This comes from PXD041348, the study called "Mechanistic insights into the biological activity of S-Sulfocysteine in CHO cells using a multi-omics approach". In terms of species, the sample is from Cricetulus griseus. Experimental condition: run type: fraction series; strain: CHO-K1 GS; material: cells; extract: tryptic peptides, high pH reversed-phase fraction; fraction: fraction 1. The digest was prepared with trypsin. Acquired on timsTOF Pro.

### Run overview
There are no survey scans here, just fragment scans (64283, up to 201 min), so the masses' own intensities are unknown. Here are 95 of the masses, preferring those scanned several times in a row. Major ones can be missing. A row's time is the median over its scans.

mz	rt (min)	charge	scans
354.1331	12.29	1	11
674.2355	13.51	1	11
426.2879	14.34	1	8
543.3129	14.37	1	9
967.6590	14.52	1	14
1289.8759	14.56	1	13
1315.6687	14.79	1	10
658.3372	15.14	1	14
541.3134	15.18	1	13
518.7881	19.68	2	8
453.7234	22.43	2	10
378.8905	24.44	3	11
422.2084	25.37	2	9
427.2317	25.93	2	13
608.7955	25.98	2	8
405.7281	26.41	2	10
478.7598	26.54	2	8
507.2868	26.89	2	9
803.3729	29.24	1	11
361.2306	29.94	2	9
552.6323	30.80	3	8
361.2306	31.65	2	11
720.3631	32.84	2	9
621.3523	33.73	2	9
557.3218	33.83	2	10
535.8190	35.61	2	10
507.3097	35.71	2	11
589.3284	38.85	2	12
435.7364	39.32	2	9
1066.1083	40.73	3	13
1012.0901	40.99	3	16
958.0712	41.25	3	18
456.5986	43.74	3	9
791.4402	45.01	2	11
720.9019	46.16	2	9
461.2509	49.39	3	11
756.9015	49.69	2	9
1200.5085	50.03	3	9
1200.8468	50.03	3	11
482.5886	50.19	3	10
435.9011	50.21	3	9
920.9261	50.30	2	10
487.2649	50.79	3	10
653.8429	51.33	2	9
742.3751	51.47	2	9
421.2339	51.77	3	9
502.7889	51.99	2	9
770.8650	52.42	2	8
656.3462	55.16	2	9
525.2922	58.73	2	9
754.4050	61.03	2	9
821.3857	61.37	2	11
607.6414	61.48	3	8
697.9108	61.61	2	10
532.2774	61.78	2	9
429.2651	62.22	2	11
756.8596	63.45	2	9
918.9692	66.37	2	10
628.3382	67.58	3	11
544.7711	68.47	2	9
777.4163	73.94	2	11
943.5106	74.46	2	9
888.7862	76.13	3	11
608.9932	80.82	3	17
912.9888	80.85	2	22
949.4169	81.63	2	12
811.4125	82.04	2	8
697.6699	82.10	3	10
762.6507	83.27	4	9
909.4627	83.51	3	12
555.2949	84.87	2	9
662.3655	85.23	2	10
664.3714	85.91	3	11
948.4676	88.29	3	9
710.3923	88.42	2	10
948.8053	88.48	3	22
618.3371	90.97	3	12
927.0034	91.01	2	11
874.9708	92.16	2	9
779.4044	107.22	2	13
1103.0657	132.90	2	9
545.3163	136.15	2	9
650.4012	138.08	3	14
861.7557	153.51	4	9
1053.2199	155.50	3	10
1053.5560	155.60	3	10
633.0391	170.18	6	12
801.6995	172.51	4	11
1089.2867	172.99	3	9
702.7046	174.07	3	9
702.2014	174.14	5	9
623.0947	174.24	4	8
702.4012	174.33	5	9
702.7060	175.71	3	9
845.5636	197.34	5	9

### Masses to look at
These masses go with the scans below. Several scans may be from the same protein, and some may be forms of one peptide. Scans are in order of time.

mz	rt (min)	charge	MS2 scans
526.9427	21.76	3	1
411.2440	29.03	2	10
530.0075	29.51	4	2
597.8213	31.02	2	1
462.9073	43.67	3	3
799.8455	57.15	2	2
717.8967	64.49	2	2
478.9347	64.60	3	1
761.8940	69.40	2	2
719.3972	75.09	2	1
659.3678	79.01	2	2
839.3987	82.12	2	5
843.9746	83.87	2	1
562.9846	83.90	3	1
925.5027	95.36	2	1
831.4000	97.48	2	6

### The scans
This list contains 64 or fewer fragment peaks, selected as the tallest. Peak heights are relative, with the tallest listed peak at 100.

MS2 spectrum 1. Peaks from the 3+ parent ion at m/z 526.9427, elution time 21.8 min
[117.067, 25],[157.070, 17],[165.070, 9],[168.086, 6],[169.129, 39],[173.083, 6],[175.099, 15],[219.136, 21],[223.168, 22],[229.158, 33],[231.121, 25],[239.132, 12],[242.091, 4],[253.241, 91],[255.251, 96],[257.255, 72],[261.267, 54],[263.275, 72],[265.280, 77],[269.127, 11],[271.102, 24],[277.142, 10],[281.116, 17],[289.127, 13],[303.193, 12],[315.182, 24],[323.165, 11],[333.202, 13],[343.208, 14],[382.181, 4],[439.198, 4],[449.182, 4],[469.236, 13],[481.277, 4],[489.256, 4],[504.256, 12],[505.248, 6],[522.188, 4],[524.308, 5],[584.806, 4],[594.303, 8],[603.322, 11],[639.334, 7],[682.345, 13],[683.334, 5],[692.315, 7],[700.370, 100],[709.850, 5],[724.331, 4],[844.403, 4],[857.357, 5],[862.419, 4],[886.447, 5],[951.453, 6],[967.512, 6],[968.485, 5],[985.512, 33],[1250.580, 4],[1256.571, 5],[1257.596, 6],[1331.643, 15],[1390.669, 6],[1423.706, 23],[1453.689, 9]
Suggested sequence: [+304.2071]-SSDERPVSGQGR (confidence 90%)
Protein: Smad nuclear interacting protein 1 (Snip1, A0A3L7I7X6)
Matched peaks:
594.303	b3
603.322	y6
700.370	y7
862.419	b5-NH3
967.512	y9-H2O
968.485	y9-NH3
985.512	y9

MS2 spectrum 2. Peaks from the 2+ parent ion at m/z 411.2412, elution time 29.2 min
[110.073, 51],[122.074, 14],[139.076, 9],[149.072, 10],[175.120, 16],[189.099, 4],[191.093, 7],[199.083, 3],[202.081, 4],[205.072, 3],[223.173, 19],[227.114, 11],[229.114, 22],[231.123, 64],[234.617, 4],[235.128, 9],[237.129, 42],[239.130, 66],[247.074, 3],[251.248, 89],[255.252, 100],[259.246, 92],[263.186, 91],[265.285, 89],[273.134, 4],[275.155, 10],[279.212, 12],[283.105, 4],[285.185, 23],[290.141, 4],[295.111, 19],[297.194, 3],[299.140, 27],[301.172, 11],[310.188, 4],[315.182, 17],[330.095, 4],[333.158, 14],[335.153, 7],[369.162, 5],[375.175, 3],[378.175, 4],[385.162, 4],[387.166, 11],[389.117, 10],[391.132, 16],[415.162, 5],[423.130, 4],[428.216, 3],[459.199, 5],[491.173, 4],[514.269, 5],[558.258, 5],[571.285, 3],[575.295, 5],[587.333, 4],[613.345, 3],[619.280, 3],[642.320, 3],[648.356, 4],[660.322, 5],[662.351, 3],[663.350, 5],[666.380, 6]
Suggested sequence: no confident match

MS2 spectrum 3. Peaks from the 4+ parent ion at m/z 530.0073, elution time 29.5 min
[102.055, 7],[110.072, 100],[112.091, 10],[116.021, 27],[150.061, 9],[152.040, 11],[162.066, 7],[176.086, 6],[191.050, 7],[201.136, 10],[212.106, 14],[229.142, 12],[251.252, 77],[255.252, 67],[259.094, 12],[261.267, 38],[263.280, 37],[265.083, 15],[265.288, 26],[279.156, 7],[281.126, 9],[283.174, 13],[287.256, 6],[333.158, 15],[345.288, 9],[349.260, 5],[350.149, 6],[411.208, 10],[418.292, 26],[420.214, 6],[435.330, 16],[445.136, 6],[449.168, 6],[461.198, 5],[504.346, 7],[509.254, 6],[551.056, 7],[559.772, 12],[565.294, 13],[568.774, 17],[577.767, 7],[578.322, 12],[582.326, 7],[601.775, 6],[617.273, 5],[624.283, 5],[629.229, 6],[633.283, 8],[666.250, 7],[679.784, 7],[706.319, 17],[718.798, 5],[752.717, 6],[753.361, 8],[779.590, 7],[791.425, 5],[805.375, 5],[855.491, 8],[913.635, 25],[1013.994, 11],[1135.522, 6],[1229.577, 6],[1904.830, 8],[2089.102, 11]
Suggested sequence: [+304.2071]-LC[+57.0215]QEEQGEQEHNRR (confidence 65%)
Protein: DNA (cytosine-5)-methyltransferase 1 (H671_4g12469, A0A061I9I5), if the peptide is right
Matched peaks:
102.055	E immonium
110.072	H immonium
411.208	y6-H2O++
418.292	b1
420.214	y6++
565.294	y4-NH3
568.774	y9-NH3++
578.322	b2
582.326	y4
633.283	y10-NH3++
706.319	y11++
1135.522	y9-H2O

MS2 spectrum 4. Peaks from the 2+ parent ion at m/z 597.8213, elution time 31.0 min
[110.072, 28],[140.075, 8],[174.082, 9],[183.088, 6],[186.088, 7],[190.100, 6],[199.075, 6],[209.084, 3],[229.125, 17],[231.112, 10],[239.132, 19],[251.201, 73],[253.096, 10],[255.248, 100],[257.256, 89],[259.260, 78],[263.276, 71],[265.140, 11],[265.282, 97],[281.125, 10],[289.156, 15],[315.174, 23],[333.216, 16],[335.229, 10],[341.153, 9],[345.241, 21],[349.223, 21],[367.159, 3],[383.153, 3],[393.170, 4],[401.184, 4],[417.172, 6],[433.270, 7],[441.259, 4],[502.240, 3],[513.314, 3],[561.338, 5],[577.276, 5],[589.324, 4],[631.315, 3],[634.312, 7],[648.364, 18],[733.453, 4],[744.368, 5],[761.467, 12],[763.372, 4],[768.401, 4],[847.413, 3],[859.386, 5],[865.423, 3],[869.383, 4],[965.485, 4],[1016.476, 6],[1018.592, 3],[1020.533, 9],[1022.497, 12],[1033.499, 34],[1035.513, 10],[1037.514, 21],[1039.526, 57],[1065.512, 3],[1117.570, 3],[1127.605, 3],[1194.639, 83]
Suggested sequence: [+304.2071]-QQSIGSDR (confidence 90%)
Protein: Unconventional myosin-Ie isoform X2 (Myo1e, A0A9J7GXG6)
Matched peaks:
265.140	y5-H2O++
417.172	y4-NH3
433.270	b1
561.338	b2
634.312	y6
648.364	b3
744.368	y7-H2O
1020.533	b7
1194.639	p

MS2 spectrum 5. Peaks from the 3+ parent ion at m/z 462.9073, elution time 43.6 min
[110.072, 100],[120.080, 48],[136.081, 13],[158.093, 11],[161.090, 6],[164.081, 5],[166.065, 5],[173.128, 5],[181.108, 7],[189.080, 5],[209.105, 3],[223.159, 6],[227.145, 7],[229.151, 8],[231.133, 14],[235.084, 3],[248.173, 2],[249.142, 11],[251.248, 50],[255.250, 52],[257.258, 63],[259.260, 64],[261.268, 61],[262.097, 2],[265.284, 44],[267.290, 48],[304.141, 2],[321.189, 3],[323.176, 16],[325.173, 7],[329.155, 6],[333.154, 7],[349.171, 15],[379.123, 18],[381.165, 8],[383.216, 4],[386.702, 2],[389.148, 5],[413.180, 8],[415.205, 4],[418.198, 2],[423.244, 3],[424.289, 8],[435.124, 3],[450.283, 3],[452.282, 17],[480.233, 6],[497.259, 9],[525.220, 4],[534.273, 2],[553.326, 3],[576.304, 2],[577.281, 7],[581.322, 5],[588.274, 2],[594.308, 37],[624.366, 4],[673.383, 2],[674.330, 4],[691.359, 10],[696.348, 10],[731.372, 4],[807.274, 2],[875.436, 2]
Suggested sequence: [+304.2071]-FEDPPNHAR (confidence 99%)
Protein: DNA (cytosine-5)-methyltransferase 1 (H671_4g12469, A0A061I9I5)
Matched peaks:
110.072	H immonium
120.080	F immonium
158.093	y1-NH3
383.216	y3
424.289	a1
452.282	b1
480.233	y4-NH3
497.259	y4
553.326	a2
577.281	y5-NH3
581.322	b2
594.308	y5
674.330	y6-NH3
691.359	y6
696.348	b3

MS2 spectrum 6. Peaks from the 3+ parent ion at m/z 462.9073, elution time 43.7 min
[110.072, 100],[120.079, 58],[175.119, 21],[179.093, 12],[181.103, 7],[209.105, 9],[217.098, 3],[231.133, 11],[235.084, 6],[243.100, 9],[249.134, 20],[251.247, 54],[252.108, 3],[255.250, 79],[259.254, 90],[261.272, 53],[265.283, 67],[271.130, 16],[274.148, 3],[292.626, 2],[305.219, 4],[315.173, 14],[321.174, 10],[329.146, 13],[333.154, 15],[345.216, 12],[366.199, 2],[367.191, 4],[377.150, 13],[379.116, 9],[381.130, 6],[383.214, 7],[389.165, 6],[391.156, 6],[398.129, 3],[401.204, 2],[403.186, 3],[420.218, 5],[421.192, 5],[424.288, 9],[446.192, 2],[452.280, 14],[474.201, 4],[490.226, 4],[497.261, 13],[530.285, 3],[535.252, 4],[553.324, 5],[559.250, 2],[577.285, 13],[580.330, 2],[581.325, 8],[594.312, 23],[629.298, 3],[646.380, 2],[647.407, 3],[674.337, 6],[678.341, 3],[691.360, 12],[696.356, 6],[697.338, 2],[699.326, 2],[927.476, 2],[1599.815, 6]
Same precursor as scan 5 and at about the same time. Recurring here: that scan's b1, b2, b3, y3, y4, y5 and y6.
Suggested sequence: [+304.2071]-FEDPPNHAR (confidence 99%)
Protein: DNA (cytosine-5)-methyltransferase 1 (H671_4g12469, A0A061I9I5)
Matched peaks:
110.072	H immonium
120.079	F immonium
175.119	y1
249.134	y4++
383.214	y3
424.288	a1
452.280	b1
497.261	y4
553.324	a2
577.285	y5-NH3
581.325	b2
594.312	y5
674.337	y6-NH3
678.341	b3-H2O
691.360	y6
696.356	b3

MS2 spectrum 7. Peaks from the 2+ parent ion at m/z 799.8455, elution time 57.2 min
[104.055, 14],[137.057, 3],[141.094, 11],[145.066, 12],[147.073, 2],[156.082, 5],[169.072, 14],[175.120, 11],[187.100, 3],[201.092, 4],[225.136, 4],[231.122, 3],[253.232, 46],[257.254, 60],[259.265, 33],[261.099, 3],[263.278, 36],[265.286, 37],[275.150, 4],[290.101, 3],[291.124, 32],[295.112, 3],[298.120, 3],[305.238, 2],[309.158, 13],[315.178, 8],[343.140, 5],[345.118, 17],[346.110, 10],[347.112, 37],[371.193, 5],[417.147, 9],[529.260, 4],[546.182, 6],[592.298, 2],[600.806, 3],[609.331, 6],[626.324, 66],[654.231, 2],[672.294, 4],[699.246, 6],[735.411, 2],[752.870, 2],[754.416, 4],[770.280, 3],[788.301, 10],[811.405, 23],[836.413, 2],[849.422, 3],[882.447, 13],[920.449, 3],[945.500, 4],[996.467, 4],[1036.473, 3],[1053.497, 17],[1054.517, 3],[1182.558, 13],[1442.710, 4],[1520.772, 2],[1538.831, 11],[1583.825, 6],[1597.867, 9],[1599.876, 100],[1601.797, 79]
Suggested sequence: [+42.0106]-MDGAEGNAGQPGPAER (confidence 99%)
Protein: FERM domain-containing protein 8 (LOC100768591, A0A9J7JLL3)
Matched peaks:
104.055	M immonium
175.120	y1
346.110	b3
417.147	b4
546.182	b5
626.324	y6
699.246	b7-H2O
770.280	b8-H2O
788.301	b8
811.405	y8
882.447	y9
996.467	y10
1036.473	y11-NH3
1053.497	y11
1182.558	y12

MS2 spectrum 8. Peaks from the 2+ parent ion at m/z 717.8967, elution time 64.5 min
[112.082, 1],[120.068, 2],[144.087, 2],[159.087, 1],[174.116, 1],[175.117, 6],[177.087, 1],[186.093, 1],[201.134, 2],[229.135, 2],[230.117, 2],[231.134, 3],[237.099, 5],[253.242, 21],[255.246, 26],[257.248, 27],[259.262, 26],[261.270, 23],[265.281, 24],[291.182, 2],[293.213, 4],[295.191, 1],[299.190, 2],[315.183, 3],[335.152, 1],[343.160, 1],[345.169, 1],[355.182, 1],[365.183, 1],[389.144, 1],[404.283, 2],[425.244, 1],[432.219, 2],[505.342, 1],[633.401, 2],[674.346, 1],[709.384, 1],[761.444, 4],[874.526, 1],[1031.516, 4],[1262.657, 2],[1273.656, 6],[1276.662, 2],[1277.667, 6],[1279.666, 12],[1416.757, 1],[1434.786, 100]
Suggested sequence: [+304.2071]-VTQQLEQER (confidence 90%)
Protein: Charged multivesicular body protein 6 isoform X2 (Chmp6, A0A8C2N1A5)
Matched peaks:
175.117	y1
404.283	b1
432.219	y3
633.401	b3
674.346	y5
709.384	p-NH3++
761.444	b4
874.526	b5
1031.516	y8
1434.786	p

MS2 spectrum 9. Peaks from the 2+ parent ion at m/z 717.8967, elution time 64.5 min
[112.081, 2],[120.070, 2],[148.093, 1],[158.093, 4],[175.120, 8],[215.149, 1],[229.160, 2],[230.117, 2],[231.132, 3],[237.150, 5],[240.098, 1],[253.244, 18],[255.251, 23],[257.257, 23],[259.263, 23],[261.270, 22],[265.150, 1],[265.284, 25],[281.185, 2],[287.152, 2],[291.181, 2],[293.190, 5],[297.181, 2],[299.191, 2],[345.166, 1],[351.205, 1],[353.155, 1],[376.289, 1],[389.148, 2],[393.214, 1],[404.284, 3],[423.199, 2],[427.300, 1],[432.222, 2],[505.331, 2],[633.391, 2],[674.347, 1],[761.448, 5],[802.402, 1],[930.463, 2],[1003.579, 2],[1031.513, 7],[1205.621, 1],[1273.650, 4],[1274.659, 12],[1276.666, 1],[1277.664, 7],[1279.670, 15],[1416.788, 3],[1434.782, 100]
Same precursor as scan 8 and at about the same time. The peaks in common include scan 8's b1, b3, b4, y1, y3, y5 and y8.
Suggested sequence: [+304.2071]-VTQQLEQER (confidence 90%)
Protein: Charged multivesicular body protein 6 isoform X2 (Chmp6, A0A8C2N1A5)
Matched peaks:
158.093	y1-NH3
175.120	y1
376.289	a1
404.284	b1
432.222	y3
505.331	b2
633.391	b3
674.347	y5
761.448	b4
802.402	y6
930.463	y7
1003.579	b6
1031.513	y8
1434.782	p

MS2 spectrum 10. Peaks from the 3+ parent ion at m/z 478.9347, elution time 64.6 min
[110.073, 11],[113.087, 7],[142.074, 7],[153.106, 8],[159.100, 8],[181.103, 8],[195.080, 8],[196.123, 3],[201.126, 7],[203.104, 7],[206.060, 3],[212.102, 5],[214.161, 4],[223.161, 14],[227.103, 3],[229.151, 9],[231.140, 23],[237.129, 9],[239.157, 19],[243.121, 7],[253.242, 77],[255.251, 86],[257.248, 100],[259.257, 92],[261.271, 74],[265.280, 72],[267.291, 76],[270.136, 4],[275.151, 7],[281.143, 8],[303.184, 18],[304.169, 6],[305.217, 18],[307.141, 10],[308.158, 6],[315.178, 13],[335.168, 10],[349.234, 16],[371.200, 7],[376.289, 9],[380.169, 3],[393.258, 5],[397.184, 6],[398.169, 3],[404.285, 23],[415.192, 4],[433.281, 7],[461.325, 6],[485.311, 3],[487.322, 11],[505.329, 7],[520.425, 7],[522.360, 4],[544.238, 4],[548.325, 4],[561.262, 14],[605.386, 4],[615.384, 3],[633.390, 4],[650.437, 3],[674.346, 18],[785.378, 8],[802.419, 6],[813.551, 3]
Same neutral mass as scan 8, in a different charge state and at about the same time. The peaks in common include that scan's b1, b3 and y5.
Suggested sequence: [+304.2071]-VTQQLEQER (confidence 90%)
Protein: Charged multivesicular body protein 6 isoform X2 (Chmp6, A0A8C2N1A5)
Matched peaks:
305.217	whole tag
376.289	a1
404.285	b1
415.192	y3-NH3
487.322	b2-H2O
505.329	b2
544.238	y4-NH3
561.262	y4
605.386	a3
615.384	b3-H2O
633.390	b3
674.346	y5
785.378	y6-NH3

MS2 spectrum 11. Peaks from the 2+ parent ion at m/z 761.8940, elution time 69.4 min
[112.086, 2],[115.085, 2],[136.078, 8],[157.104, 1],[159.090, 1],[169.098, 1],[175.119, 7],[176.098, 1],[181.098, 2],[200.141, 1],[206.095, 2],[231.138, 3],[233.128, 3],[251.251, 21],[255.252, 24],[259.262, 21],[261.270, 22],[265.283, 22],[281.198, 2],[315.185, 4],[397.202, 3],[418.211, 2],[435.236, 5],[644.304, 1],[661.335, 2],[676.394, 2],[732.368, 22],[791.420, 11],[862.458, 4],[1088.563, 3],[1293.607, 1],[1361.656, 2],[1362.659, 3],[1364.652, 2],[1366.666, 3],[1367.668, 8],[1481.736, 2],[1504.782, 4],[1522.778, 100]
Suggested sequence: [+304.2071]-GSNLDAPEPYR (confidence 99%)
Protein: DNA (cytosine-5)-methyltransferase 1 (H671_4g12469, A0A061I9I5)
Matched peaks:
112.086	R-NH3 immonium
136.078	Y immonium
175.119	y1
418.211	y3-NH3
435.236	y3
644.304	y5-NH3
661.335	y5
676.394	b4
732.368	y6
791.420	b5
862.458	b6
1088.563	b8
1522.778	p

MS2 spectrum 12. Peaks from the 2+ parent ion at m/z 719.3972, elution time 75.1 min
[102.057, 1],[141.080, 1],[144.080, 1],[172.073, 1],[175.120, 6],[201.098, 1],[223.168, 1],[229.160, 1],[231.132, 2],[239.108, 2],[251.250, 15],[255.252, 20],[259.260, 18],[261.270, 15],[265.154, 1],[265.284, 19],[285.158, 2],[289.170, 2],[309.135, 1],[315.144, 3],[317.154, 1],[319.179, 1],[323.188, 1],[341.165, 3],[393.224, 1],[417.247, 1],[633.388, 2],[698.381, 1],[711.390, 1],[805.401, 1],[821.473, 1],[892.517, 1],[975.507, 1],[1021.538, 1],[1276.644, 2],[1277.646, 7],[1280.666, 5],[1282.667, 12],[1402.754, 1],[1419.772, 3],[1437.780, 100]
Suggested sequence: [+304.2071]-GTGISTAELER (confidence 90%)
Protein: DNA (cytosine-5)-methyltransferase 1 (H671_4g12469, A0A061I9I5)
Matched peaks:
175.120	y1
417.247	y3
633.388	b4
805.401	y7
821.473	b6
892.517	b7
975.507	y9
1021.538	b8
1437.780	p

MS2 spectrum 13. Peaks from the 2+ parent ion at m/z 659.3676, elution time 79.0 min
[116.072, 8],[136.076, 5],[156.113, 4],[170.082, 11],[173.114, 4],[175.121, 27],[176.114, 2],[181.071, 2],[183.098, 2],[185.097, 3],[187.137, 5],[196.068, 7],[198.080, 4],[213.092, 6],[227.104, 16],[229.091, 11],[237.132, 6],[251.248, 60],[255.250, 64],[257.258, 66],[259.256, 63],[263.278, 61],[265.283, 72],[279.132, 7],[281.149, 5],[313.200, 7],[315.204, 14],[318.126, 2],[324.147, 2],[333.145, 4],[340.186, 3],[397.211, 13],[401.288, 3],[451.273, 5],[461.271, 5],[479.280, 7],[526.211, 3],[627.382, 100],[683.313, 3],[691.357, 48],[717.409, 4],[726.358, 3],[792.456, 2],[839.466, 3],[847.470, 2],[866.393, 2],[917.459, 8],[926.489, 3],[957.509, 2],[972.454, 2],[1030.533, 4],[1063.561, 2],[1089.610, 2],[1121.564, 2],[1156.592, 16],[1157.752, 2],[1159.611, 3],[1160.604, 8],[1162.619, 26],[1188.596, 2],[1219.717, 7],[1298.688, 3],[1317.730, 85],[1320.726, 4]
Suggested sequence: [+304.2071]-SSPDPELLR (confidence 99%)
Protein: WD repeat-containing protein 73 (H671_3g8648, A0A061IG03)
Matched peaks:
175.121	y1
340.186	int(PEL)
401.288	y3
461.271	b2-H2O
479.280	b2
627.382	y5
691.357	b4
839.466	y7
917.459	b6
926.489	y8
1030.533	b7
1317.730	p

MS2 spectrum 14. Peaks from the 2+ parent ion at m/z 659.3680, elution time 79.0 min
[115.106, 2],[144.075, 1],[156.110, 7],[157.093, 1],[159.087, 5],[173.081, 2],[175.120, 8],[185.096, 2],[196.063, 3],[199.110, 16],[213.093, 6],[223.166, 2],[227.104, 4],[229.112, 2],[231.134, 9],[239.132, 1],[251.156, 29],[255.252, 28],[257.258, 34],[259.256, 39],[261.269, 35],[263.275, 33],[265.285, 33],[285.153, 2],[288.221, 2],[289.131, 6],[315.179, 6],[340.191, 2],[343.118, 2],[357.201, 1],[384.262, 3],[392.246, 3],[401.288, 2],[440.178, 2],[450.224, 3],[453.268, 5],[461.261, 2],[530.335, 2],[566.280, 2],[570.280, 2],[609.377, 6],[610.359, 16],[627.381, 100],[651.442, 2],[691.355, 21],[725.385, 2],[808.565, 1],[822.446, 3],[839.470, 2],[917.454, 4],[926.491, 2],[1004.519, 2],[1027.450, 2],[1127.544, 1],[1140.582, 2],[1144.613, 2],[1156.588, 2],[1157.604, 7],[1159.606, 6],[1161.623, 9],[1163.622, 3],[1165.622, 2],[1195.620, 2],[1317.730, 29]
Same precursor as scan 13 and at about the same time. The peaks in common include that scan's b4, b6, y1, y3, y5, y7 and y8.
Suggested sequence: [+304.2071]-SSPDPELLR (confidence 99%)
Protein: WD repeat-containing protein 73 (H671_3g8648, A0A061IG03)
Matched peaks:
175.120	y1
384.262	y3-NH3
392.246	b1
401.288	y3
453.268	int(PELL)
461.261	b2-H2O
530.335	y4
609.377	y5-H2O
610.359	y5-NH3
627.381	y5
691.355	b4
725.385	y6-NH3
822.446	y7-NH3
839.470	y7
917.454	b6
926.491	y8
1317.730	p

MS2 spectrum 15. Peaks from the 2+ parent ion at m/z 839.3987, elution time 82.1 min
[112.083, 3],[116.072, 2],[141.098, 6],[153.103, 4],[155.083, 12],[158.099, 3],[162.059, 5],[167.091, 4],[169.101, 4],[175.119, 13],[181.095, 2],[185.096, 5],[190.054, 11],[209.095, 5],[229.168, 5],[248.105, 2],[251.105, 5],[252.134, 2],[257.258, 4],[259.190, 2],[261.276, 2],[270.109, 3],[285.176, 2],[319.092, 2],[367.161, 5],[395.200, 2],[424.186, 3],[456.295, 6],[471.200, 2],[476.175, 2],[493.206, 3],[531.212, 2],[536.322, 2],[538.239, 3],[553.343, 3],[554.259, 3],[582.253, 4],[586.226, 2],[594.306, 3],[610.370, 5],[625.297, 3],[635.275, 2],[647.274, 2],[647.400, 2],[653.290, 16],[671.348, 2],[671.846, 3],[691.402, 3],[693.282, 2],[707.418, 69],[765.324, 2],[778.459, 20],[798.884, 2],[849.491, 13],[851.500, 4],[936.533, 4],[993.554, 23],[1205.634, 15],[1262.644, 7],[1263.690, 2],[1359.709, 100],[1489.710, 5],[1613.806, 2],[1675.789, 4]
Suggested sequence: [+42.0106]-M[+15.9949]EPGPDGSAAPGPPAIR (confidence 99%)
Protein: Spermidine synthase (Srm, A0A8C2M5T6)
Matched peaks:
155.083	int(PG)
162.059	a1
175.119	y1
190.054	b1
252.134	int(PGP)
270.109	int(GPD)
319.092	b2
367.161	int(PGPD)
424.186	int(PGPDG)
456.295	y4
536.322	y5-NH3
553.343	y5
594.306	y13-H2O++
610.370	y6
671.348	y15-H2O++
671.846	y15-NH3++
707.418	y7
778.459	y8
849.491	y9
936.533	y10
993.554	y11
1205.634	y13
1262.644	y14
1359.709	y15

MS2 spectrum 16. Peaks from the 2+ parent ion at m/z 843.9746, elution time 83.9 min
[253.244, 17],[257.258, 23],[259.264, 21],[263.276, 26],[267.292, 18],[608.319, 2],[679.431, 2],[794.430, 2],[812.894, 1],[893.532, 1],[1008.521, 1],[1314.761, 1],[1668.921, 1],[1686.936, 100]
Suggested sequence: [+304.2071]-STDVSVDEVK[+304.2071] (confidence 80%)
Protein: Glutamate dehydrogenase 1, mitochondrial (Glud1, A0A8C2MML4), if the peptide is right
Matched peaks:
608.319	b3
679.431	y3
794.430	b5
893.532	y5
1008.521	b7

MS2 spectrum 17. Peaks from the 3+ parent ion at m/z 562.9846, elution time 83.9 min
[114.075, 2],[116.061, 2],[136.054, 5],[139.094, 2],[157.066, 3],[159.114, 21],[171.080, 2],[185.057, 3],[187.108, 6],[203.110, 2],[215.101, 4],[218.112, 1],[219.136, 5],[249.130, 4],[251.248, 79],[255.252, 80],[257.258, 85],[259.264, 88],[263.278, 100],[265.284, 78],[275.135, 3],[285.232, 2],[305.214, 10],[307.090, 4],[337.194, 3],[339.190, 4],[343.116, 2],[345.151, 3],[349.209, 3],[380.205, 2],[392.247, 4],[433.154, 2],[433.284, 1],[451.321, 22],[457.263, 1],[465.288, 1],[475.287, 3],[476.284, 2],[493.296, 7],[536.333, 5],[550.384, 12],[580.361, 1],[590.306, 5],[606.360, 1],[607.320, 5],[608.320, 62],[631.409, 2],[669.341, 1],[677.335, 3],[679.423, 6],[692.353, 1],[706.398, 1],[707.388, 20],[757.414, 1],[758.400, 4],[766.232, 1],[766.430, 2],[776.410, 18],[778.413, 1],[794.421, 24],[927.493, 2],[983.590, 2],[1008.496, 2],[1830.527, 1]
Suggested sequence: [+304.2071]-STDVSVDEVK[+304.2071] (confidence 99%)
Protein: Glutamate dehydrogenase 1, mitochondrial (Glud1, A0A8C2MML4)
Matched peaks:
305.214	whole tag
392.247	b1
451.321	y1
475.287	b2-H2O
493.296	b2
550.384	y2
590.306	b3-H2O
608.320	b3
679.423	y3
707.388	b4
766.430	a5
776.410	b5-H2O
794.421	b5

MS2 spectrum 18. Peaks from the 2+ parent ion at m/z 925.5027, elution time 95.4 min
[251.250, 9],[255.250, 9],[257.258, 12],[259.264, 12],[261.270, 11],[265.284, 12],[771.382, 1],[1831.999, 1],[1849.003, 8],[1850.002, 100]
Suggested sequence: [+304.2071]-YSTDVSVDEVK[+304.2071] (confidence 60%)
Protein: Glutamate dehydrogenase 1, mitochondrial (Glud1, A0A8C2MML4), if the peptide is right
Matched peaks:
771.382	b4
1850.002	p

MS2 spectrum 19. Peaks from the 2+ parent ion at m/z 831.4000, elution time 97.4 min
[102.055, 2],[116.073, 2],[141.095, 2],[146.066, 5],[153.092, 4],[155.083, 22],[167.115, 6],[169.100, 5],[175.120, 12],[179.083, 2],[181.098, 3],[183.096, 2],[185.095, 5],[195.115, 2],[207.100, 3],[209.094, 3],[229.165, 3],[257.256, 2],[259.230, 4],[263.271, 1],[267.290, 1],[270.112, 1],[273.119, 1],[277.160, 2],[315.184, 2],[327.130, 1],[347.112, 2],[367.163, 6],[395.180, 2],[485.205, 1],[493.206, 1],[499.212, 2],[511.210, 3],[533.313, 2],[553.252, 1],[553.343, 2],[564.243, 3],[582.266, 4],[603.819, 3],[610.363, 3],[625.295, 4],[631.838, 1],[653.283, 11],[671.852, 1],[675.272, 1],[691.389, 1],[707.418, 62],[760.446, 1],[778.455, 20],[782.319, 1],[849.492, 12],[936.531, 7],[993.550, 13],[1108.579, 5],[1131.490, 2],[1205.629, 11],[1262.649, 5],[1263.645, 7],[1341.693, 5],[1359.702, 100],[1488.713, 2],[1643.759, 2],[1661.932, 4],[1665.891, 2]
Compared with scan 15, this peptide measures about 16.00 Da lighter. Recurring here: that scan's y7, y8, y9, y10, y11, y13, y14 and y15.
Suggested sequence: [+42.0106]-MEPGPDGSAAPGPPAIR (confidence 99%)
Protein: Spermidine synthase (Srm, A0A8C2M5T6)
Matched peaks:
102.055	E immonium
146.066	a1
155.083	int(PG)
175.120	y1
195.115	int(PP)
327.130	int(GPDG)
367.163	int(PGPD)
499.212	int(PDGSAA)
553.343	y5
610.363	y6
631.838	y14++
671.852	y15-NH3++
707.418	y7
778.455	y8
849.492	y9
936.531	y10
993.550	y11
1108.579	y12
1205.629	y13
1262.649	y14
1263.645	y14 M+1
1341.693	y15-H2O
1359.702	y15

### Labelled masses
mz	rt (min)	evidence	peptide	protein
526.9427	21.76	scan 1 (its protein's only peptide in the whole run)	[+304.2071]-SSDERPVSGQGR	Snip1 (rests on one peptide)
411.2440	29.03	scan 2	unassigned	-
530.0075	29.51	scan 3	[+304.2071]-LC[+57.0215]QEEQGEQEHNRR (uncertain)	DNA (cytosine-5)-methyltransferase 1 (A0A061I9I5), if the peptide is right
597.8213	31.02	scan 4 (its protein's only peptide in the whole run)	[+304.2071]-QQSIGSDR	Myo1e (rests on one peptide)
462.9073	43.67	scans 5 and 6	[+304.2071]-FEDPPNHAR	DNA (cytosine-5)-methyltransferase 1 (A0A061I9I5)
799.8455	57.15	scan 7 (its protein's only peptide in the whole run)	[+42.0106]-MDGAEGNAGQPGPAER	FERM domain-containing protein 8 (A0A9J7JLL3) (rests on one peptide)
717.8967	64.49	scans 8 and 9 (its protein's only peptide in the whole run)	[+304.2071]-VTQQLEQER	Chmp6 (rests on one peptide)
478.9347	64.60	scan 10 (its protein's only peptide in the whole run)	[+304.2071]-VTQQLEQER	Chmp6 (rests on one peptide)
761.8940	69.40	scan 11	[+304.2071]-GSNLDAPEPYR	DNA (cytosine-5)-methyltransferase 1 (A0A061I9I5)
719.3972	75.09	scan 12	[+304.2071]-GTGISTAELER	DNA (cytosine-5)-methyltransferase 1 (A0A061I9I5)
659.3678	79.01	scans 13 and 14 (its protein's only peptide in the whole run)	[+304.2071]-SSPDPELLR	WD repeat-containing protein 73 (A0A061IG03) (rests on one peptide)
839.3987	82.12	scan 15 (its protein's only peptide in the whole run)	[+42.0106]-M[+15.9949]EPGPDGSAAPGPPAIR	Srm (rests on one peptide)
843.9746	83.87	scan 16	[+304.2071]-STDVSVDEVK[+304.2071] (uncertain)	Glud1, if the peptide is right
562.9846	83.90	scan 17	[+304.2071]-STDVSVDEVK[+304.2071]	Glud1
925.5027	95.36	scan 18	[+304.2071]-YSTDVSVDEVK[+304.2071] (uncertain)	Glud1, if the peptide is right
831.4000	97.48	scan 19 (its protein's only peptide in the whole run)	[+42.0106]-MEPGPDGSAAPGPPAIR	Srm (rests on one peptide)

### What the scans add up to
- Scans 5, 6, 11 and 12: 3 peptides of DNA (cytosine-5)-methyltransferase 1 (H671_4g12469, A0A061I9I5). These scans cover residues 585-595, 1390-1400 and 1503-1511 of its 2024 residues. Scan 3 may belong here too.